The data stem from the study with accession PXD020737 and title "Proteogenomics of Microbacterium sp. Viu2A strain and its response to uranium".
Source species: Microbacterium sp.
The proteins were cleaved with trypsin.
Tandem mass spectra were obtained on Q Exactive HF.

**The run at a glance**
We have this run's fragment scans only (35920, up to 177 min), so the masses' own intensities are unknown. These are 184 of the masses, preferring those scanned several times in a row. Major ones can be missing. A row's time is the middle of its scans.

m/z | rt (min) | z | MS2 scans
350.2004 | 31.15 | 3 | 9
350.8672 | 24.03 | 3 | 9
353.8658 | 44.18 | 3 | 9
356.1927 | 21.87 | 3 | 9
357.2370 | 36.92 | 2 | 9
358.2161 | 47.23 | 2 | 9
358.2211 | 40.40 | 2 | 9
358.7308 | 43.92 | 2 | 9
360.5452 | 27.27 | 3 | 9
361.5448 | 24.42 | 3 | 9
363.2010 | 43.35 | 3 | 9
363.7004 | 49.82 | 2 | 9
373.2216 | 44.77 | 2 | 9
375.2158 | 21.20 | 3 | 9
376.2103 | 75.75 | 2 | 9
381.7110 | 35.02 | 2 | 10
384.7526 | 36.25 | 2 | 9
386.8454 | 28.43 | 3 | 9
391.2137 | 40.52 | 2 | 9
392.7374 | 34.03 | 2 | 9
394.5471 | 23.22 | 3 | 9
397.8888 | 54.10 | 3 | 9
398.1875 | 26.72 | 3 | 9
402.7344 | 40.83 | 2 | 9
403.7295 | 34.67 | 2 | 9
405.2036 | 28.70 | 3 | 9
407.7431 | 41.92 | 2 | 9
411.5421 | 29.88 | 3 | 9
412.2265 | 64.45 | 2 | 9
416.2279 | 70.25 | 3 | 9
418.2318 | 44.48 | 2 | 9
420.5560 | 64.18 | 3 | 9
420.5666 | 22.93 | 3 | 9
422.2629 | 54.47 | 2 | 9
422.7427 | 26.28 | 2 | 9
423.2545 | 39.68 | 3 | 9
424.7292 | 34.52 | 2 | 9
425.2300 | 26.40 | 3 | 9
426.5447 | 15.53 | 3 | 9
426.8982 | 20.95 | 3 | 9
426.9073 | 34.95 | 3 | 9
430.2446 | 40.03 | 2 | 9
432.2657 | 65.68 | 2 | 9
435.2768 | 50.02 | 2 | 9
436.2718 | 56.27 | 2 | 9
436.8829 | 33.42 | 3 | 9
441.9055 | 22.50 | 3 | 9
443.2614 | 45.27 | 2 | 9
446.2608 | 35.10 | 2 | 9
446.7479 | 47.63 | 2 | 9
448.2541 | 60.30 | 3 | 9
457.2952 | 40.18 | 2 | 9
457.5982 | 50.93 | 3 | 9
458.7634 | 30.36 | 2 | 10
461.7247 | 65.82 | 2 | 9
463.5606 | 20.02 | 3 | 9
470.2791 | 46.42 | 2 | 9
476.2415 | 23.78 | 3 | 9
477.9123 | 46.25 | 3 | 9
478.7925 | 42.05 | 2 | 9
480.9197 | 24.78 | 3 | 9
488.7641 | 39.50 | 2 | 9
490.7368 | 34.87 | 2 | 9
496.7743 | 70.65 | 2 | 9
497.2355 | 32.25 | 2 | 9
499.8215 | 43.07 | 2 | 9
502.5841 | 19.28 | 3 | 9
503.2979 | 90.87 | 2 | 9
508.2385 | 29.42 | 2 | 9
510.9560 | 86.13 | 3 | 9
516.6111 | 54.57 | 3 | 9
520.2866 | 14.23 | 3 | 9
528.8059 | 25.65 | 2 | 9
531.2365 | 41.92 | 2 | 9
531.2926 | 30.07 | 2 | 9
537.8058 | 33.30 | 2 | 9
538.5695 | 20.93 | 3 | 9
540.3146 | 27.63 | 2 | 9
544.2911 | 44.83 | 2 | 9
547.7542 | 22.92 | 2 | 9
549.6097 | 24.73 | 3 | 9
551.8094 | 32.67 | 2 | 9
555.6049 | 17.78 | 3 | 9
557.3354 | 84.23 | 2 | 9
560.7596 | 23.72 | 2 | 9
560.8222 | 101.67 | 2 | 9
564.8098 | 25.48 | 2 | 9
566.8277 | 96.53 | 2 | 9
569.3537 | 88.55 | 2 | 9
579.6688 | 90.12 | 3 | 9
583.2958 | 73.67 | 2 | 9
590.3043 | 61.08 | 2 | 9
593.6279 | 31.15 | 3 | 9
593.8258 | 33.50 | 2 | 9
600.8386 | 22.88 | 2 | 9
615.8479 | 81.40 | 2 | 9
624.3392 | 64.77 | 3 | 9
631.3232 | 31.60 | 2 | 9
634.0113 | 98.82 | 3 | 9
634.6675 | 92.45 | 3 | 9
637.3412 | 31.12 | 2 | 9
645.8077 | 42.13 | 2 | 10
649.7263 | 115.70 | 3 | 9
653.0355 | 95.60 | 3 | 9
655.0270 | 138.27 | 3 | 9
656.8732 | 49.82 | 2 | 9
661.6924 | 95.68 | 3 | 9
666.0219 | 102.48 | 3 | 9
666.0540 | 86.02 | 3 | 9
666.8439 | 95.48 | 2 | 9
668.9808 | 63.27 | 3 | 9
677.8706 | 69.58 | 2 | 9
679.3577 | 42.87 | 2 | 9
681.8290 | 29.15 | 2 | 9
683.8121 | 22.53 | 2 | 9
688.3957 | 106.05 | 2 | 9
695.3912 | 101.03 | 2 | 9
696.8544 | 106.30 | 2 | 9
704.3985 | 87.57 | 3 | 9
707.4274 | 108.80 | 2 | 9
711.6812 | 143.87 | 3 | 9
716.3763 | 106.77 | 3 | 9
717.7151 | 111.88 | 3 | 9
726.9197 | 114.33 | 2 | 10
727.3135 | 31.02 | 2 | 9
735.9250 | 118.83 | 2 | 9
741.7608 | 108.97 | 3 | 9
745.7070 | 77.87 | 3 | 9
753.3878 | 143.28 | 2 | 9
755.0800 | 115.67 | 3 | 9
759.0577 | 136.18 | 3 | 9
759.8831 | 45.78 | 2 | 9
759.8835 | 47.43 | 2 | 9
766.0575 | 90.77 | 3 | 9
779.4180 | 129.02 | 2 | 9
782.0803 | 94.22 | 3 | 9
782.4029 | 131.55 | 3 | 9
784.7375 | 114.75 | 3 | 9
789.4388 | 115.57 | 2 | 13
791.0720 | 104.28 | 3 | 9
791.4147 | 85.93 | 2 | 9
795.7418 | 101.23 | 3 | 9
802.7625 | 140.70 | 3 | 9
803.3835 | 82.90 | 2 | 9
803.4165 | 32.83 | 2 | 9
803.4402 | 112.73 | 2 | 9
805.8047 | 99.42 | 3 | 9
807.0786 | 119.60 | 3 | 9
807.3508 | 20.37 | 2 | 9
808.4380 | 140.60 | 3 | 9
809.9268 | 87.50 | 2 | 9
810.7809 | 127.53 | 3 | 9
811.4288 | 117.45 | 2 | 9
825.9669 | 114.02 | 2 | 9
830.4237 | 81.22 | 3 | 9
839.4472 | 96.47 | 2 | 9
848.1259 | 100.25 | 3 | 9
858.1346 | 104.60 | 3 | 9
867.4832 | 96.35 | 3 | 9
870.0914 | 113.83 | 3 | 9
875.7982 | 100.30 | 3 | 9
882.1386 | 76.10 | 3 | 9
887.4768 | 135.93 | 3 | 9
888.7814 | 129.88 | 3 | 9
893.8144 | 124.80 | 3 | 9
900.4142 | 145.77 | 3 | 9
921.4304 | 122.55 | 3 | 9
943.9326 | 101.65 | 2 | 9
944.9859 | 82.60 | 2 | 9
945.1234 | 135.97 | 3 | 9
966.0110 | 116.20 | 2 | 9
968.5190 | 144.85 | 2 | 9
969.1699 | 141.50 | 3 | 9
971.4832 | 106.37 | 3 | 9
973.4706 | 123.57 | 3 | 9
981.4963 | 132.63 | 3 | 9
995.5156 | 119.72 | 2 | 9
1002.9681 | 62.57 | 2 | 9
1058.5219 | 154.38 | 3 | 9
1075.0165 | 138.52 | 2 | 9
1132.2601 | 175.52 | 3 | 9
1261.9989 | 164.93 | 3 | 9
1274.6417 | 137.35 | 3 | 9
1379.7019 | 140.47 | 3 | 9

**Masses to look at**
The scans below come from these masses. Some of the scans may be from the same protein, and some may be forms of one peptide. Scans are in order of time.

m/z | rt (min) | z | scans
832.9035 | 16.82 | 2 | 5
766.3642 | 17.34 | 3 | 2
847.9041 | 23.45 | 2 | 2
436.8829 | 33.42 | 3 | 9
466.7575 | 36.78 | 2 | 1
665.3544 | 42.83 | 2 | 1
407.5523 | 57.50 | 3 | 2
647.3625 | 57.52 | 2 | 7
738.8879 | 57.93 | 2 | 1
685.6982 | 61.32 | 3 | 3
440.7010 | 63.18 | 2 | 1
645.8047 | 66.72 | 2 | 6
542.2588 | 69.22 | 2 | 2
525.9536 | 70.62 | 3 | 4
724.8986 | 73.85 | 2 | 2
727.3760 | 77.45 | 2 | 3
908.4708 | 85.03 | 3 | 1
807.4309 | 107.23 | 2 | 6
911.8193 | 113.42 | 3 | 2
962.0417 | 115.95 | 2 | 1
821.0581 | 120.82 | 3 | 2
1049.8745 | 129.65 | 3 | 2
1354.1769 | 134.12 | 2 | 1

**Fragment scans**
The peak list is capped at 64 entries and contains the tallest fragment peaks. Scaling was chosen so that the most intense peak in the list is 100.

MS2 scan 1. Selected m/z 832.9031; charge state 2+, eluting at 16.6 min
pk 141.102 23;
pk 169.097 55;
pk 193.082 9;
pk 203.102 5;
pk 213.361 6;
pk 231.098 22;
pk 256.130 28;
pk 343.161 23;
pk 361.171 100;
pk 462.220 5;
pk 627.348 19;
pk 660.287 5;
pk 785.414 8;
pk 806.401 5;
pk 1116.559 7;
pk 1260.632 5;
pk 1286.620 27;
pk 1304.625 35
Fragment matches:
y_2: 193.082
y_4: 361.171
y_5: 462.220
b_2: 231.098
b_8: 806.401
b_12: 1116.559
b_14: 1304.625
y_4-H2O: 343.161
b_7-H2O: 660.287
b_14-H2O: 1286.620
a_2: 203.102
int(PA-CO): 141.102
int(PA): 169.097
int(PAS): 256.130
ID: TESTTSAKPAAASTPASS (prob. 0.90)

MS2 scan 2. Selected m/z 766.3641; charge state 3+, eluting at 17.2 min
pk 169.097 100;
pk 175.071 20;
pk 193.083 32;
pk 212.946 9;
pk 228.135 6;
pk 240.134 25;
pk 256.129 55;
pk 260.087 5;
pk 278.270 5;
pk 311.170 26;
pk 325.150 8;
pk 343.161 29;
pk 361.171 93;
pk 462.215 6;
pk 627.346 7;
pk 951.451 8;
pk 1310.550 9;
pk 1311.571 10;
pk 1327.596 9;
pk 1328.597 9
Compared with scan 1, this peptide measures about 632.28 Da heavier. Shared peaks include scan 1's y_2, y_4 and y_5.
Fragment matches:
y_2: 193.083
y_4: 361.171
y_5: 462.215
b_3: 260.087
b_14: 1310.550
y_2-H2O: 175.071
y_4-H2O: 343.161
int(PA): 169.097
int(PAA): 240.134
int(PAS): 256.129
int(PAAA): 311.170
ID: DGSASSKTESTTSAKPAAASTPASS (prob. 0.60)

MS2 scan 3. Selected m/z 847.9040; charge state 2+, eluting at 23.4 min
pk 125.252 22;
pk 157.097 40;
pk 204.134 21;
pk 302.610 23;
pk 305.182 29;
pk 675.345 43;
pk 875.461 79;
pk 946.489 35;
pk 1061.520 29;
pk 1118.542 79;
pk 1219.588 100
Fragment matches:
y_2: 204.134
y_3: 305.182
y_6: 675.345
y_8: 875.461
y_9: 946.489
y_10: 1061.520
y_11: 1118.542
y_12: 1219.588
b_2: 157.097
ID: GVATM(ox)TGDATVNQQTGK (prob. 0.99)

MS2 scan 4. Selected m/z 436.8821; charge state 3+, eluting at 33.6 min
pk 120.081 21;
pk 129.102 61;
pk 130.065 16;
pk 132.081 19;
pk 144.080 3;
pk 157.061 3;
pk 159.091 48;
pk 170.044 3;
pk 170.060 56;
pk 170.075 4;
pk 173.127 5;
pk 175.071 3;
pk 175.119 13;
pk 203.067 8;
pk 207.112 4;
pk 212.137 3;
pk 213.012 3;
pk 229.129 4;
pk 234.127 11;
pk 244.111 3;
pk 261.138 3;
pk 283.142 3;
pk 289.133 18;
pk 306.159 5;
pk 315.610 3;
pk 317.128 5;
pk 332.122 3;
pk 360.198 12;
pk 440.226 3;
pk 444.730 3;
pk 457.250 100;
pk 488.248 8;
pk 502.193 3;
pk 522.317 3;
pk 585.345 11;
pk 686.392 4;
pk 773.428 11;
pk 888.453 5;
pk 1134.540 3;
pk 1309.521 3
Fragment matches:
y_1: 175.119
y_3: 360.198
y_4: 457.250
y_4++: 229.129
y_5: 585.345
y_6: 686.392
y_7: 773.428
y_8: 888.453
y_8++: 444.730
y_9++: 488.248
y_4-NH3: 440.226
a_2: 306.159
int(SD-CO): 175.071
int(SD): 203.067
int(PGQ): 283.142
F immonium: 120.081
W immonium: 159.091
ID: WFSDSTKPGQR (prob. 0.99)

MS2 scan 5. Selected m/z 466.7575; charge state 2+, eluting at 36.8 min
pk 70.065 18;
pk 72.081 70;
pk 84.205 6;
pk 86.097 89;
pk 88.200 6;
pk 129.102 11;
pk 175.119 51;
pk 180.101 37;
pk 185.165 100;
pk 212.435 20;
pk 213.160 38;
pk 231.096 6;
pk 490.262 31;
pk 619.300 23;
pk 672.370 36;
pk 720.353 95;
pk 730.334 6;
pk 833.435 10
Fragment matches:
y_1: 175.119
y_4: 490.262
y_5: 619.300
y_6: 720.353
y_7: 833.435
b_2: 213.160
a_2: 185.165
int(TE): 231.096
V immonium: 72.081
L/I immonium: 86.097
ID: VLTESLDR (prob. 0.99)

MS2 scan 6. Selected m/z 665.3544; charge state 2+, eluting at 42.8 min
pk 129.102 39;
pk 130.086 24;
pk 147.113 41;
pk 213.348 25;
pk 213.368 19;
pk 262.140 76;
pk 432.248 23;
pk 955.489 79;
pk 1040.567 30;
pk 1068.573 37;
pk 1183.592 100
Fragment matches:
y_1: 147.113
y_2: 262.140
y_4: 432.248
b_9: 955.489
b_10: 1068.573
b_11: 1183.592
y_1-H2O: 129.102
y_1-NH3: 130.086
ID: VRLEAEAEGLDK (prob. 0.90)

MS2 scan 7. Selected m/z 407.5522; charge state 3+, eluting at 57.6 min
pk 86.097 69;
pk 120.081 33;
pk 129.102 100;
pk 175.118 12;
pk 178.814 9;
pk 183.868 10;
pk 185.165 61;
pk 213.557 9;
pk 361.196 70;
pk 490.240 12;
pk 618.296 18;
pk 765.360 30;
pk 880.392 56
Fragment matches:
y_1: 175.118
y_2: 361.196
y_3: 490.240
y_5: 618.296
y_6: 765.360
y_7: 880.392
a_2: 185.165
L/I immonium: 86.097
F immonium: 120.081
ID: VIKDFGAEWR (prob. 0.99)

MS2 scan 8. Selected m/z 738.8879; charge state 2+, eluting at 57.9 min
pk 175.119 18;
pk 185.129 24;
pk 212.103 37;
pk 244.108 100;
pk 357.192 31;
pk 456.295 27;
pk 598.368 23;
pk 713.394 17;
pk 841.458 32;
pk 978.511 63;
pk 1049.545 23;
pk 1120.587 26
Fragment matches:
y_1: 175.119
y_4: 456.295
y_6: 598.368
y_7: 713.394
y_8: 841.458
y_9: 978.511
y_10: 1049.545
y_11: 1120.587
b_2: 244.108
b_3: 357.192
int(LA): 185.129
ID: GWLAAHQDAAPALR (prob. 0.99)

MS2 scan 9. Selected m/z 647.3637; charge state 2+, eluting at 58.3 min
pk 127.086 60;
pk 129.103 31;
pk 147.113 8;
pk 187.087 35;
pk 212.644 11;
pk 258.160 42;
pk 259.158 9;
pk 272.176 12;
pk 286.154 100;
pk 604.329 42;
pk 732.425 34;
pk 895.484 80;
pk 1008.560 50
Fragment matches:
y_1: 147.113
y_6: 604.329
y_7: 732.425
y_8: 895.484
y_9: 1008.560
b_2: 286.154
y_1-H2O: 129.103
a_2: 258.160
ID: VWIYKGDLTAK (prob. 0.99)

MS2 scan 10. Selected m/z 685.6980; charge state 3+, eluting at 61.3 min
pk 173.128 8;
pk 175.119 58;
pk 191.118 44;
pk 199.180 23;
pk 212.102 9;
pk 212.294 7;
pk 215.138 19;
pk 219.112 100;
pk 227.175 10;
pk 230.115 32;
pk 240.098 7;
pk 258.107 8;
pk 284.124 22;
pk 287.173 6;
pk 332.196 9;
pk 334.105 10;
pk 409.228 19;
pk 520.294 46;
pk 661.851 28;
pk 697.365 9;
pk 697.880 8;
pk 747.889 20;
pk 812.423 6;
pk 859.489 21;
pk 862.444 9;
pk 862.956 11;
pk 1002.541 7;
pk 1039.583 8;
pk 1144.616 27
Fragment matches:
y_1: 175.119
y_3: 409.228
y_8: 1039.583
y_8++: 520.294
y_11++: 661.851
y_12++: 697.365
y_13++: 747.889
y_15++: 862.444
b_2: 219.112
b_3: 332.196
y_7-NH3: 859.489
b_8-H2O: 812.423
a_2: 191.118
int(TQ-H2O): 212.102
int(IT): 215.138
int(TQ): 230.115
int(PAD): 284.124
ID: FAITQTAPADYPTIRPHR (prob. 0.90)

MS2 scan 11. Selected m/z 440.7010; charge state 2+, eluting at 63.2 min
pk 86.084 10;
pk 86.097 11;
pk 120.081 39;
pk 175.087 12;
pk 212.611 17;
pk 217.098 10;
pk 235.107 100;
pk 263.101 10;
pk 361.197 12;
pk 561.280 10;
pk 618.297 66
Fragment matches:
y_2: 361.197
y_4: 561.280
y_5: 618.297
b_2: 263.101
a_2: 235.107
F immonium: 120.081
ID: DFGAEWR (prob. 0.98)

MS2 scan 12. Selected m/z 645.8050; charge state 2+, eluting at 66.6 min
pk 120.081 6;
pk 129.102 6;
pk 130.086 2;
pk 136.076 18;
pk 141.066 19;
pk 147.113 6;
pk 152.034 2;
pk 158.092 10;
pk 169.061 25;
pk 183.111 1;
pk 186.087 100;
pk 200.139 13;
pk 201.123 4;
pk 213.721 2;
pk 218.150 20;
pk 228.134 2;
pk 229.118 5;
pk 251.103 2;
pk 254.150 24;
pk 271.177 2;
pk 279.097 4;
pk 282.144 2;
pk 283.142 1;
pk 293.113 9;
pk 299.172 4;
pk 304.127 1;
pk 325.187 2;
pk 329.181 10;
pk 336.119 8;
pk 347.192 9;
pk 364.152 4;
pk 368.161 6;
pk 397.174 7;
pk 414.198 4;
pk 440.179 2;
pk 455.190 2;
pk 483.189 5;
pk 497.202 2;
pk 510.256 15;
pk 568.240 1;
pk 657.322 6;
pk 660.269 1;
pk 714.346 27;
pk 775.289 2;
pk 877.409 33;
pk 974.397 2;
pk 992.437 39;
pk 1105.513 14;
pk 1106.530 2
Fragment matches:
y_1: 147.113
y_2: 218.150
y_3: 347.192
y_4: 510.256
y_5: 657.322
y_6: 714.346
y_7: 877.409
y_8: 992.437
y_9: 1105.513
b_2: 186.087
b_3: 299.172
b_4: 414.198
y_1-H2O: 129.102
y_1-NH3: 130.086
y_2-H2O: 200.139
y_2-NH3: 201.123
y_3-H2O: 329.181
b_2-NH3: 169.061
b_3-NH3: 282.144
b_4-NH3: 397.174
a_2: 158.092
a_3: 271.177
int(NI): 228.134
int(ID): 229.118
int(DY-CO): 251.103
int(DY): 279.097
int(YE): 293.113
int(DYG): 336.119
int(YEA): 364.152
int(YGF): 368.161
int(FYE): 440.179
int(DYGF): 483.189
int(GFYE): 497.202
F immonium: 120.081
Y immonium: 136.076
ID: ANIDYGFYEAK (prob. 0.99)

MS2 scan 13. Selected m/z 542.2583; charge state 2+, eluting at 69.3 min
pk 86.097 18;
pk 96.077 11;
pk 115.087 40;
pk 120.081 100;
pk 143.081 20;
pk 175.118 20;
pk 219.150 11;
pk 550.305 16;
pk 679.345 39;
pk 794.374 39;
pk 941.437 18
Fragment matches:
y_1: 175.118
y_4: 550.305
y_5: 679.345
y_6: 794.374
y_7: 941.437
b_2: 143.081
a_2: 115.087
F immonium: 120.081
ID: AAFDEFVER (prob. 0.99)

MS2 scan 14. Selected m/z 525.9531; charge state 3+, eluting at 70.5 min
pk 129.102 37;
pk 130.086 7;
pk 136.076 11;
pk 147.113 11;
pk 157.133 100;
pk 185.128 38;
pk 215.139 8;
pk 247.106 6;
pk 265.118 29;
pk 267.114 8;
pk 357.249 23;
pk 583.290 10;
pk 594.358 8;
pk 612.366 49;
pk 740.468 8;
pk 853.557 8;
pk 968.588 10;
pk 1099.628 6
Fragment matches:
y_1: 147.113
y_3: 357.249
y_6: 612.366
y_7: 740.468
y_8: 853.557
y_9: 968.588
y_10: 1099.628
b_2: 185.128
y_1-H2O: 129.102
y_1-NH3: 130.086
y_6-H2O: 594.358
a_2: 157.133
Y immonium: 136.076
ID: ALEYMDLKPGTPLK (prob. 0.99)

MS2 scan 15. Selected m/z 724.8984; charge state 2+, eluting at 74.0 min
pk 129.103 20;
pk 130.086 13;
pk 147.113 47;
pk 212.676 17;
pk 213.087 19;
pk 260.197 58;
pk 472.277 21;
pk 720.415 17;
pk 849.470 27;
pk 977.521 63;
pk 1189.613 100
Fragment matches:
y_1: 147.113
y_2: 260.197
y_4: 472.277
b_6: 720.415
b_7: 849.470
b_8: 977.521
y_1-H2O: 129.103
y_1-NH3: 130.086
int(PD): 213.087
ID: RVFAVFEQPDLK (prob. 0.90)

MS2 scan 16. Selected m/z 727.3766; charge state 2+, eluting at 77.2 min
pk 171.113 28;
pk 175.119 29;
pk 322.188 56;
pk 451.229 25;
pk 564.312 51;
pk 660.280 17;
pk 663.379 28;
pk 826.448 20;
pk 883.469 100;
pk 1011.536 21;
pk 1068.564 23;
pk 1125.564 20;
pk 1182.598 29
Fragment matches:
y_1: 175.119
y_2: 322.188
y_3: 451.229
y_4: 564.312
y_5: 663.379
y_6: 826.448
y_7: 883.469
y_8: 1011.536
y_9: 1068.564
y_10: 1125.564
y_11: 1182.598
b_2: 171.113
ID: IGTGGGQGYVLEFR (prob. 0.99)

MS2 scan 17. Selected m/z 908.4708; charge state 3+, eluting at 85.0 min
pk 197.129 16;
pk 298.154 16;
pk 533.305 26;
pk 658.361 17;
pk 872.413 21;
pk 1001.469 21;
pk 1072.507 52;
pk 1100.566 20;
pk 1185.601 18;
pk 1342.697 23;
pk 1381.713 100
Fragment matches:
y_5: 533.305
y_8: 872.413
y_9: 1001.469
y_10: 1072.507
y_11: 1185.601
y_13: 1381.713
b_5: 658.361
b_10: 1100.566
b_12: 1342.697
b_2-NH3: 298.154
int(PV): 197.129
ID: KWLETAGVNTLEPVIAESHDGTISR (prob. 0.90)

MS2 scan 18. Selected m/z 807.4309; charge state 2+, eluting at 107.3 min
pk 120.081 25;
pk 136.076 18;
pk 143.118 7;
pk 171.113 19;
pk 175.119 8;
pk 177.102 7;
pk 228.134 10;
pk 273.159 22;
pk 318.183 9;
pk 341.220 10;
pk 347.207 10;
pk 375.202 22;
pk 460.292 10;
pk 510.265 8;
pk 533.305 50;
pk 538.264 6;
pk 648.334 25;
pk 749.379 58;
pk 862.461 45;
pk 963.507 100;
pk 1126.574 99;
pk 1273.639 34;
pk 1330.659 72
Fragment matches:
y_1: 175.119
y_5: 533.305
y_6: 648.334
y_7: 749.379
y_8: 862.461
y_9: 963.507
y_10: 1126.574
y_11: 1273.639
y_12: 1330.659
b_2: 171.113
b_4: 341.220
a_2: 143.118
int(GIG): 228.134
int(IGF): 318.183
int(GIGF): 375.202
F immonium: 120.081
Y immonium: 136.076
ID: LGIGFYTLTDGSLTR (prob. 0.99)

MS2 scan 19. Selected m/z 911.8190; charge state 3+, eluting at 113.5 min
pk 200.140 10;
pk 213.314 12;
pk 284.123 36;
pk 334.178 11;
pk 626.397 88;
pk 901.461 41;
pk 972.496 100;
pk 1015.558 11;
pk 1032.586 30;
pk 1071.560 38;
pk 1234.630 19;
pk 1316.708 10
Fragment matches:
y_6: 626.397
y_8: 901.461
y_9: 972.496
y_10: 1071.560
y_11: 1234.630
b_10: 1032.586
b_10-NH3: 1015.558
a_2: 200.140
int(APD): 284.123
int(AYV): 334.178
ID: QVVEAIHALAPDAIAYVAC(cam)DPVALAR (prob. 0.60)

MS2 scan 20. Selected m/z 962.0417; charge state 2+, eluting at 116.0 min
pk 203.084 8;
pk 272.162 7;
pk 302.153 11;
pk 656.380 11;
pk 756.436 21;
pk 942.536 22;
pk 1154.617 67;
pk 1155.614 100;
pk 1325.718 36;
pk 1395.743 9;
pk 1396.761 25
Fragment matches:
y_7: 756.436
y_9: 942.536
y_11: 1154.617
b_2: 203.084
b_3: 302.153
b_7: 656.380
int(GIT): 272.162
ID: MAVLLAGLPDSVPGITVNR (prob. 0.90)

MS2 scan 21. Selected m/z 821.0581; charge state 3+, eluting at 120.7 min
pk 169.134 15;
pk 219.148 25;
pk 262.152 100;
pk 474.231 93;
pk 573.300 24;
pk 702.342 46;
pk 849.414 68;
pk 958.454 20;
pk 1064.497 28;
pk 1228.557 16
Fragment matches:
y_2: 262.152
y_4: 474.231
y_5: 573.300
y_6: 702.342
y_7: 849.414
y_9: 1064.497
b_9: 958.454
a_2: 219.148
ID: FVDPVDGEVYLYSQFEVPDSR (prob. 0.90)

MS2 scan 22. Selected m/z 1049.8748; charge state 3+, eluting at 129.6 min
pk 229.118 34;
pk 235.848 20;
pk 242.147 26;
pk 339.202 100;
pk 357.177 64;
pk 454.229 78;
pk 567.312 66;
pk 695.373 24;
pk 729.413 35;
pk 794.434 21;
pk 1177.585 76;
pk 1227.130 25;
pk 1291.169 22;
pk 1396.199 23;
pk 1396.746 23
Fragment matches:
y_6: 729.413
y_22++: 1177.585
y_23++: 1227.130
y_24++: 1291.169
y_26++: 1396.199
b_3: 242.147
b_4: 357.177
b_5: 454.229
b_6: 567.312
b_7: 695.373
b_8: 794.434
int(ID): 229.118
int(PLQ): 339.202
ID: AGIDPLQVEIDEVILGAANQAGEDNRNVAR (prob. 0.60)

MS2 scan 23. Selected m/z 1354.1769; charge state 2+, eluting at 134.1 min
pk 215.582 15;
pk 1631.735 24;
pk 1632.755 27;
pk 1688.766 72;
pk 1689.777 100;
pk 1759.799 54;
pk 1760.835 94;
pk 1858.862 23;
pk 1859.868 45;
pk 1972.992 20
Fragment matches:
y_15: 1631.735
y_16: 1688.766
y_17: 1759.799
y_18: 1858.862
y_16 isotope: 1689.777
y_18 isotope: 1859.868
ID: ISSYITALVAGPYESTFSELTSASGR (prob. 0.60)

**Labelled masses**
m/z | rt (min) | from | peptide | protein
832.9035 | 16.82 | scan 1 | TESTTSAKPAAASTPASS | FmdB family transcriptional regulator (A0ACD4B3C2)
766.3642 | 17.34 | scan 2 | DGSASSKTESTTSAKPAAASTPASS (uncertain) | FmdB family transcriptional regulator (A0ACD4B3C2), if the peptide is right
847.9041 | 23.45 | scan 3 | GVATM(ox)TGDATVNQQTGK | Nitrate reductase (A0AAD3X235)
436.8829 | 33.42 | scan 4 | WFSDSTKPGQR | rpsC
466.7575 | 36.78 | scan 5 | VLTESLDR | Class I SAM-dependent RNA methyltransferase (A0AAD3X3B6)
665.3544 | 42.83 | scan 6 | VRLEAEAEGLDK | leuC
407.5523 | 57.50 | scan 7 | VIKDFGAEWR | leuC
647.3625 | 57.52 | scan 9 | VWIYKGDLTAK | rpsC
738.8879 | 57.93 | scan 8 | GWLAAHQDAAPALR | pepN
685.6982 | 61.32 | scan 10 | FAITQTAPADYPTIRPHR | pepN
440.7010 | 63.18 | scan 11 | DFGAEWR | leuC
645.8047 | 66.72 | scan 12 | ANIDYGFYEAK | rpsC
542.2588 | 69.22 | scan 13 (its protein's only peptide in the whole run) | AAFDEFVER | GNAT family N-acetyltransferase (A0AAD3X290) (rests on one peptide)
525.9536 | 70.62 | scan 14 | ALEYMDLKPGTPLK | leuC
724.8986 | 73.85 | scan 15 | RVFAVFEQPDLK | pepN
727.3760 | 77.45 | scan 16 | IGTGGGQGYVLEFR | leuC
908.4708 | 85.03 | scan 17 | KWLETAGVNTLEPVIAESHDGTISR | pepN
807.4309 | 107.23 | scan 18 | LGIGFYTLTDGSLTR | pepN
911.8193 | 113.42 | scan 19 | QVVEAIHALAPDAIAYVAC(cam)DPVALAR (uncertain) | Class I SAM-dependent RNA methyltransferase (A0AAD3X3B6), if the peptide is right
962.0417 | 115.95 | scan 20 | MAVLLAGLPDSVPGITVNR | Putative beta-ketoadipyl-CoA thiolase (A0A4Y4B8Z9)
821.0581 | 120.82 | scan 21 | FVDPVDGEVYLYSQFEVPDSR | pepN
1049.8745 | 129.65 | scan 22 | AGIDPLQVEIDEVILGAANQAGEDNRNVAR (uncertain) | Putative beta-ketoadipyl-CoA thiolase (A0A4Y4B8Z9), if the peptide is right
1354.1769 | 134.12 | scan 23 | ISSYITALVAGPYESTFSELTSASGR (uncertain) | pepN, if the peptide is right

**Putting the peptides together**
- Scans 4, 9 and 12: 3 peptides of 30S ribosomal protein S3 (rpsC, A0ACD4B4N2, Microbacterium maritypicum). These scans cover residues 22-32, 184-194 and 204-214 of its 251 residues.
- Scans 6, 7, 11, 14 and 16: 5 peptides of 3-isopropylmalate dehydratase large subunit (leuC, A0ACD4B1P6, Microbacterium maritypicum). These scans cover residues 203-216, 334-347 and 394-415 of its 481 residues.
- Scans 8, 10, 15, 17, 18 and 21: 6 peptides of Aminopeptidase N (pepN, A0AAD4A065, Microbacterium maritypicum). These scans cover residues 111-143, 445-502 and 814-827 of its 850 residues. Scan 23 may belong here too.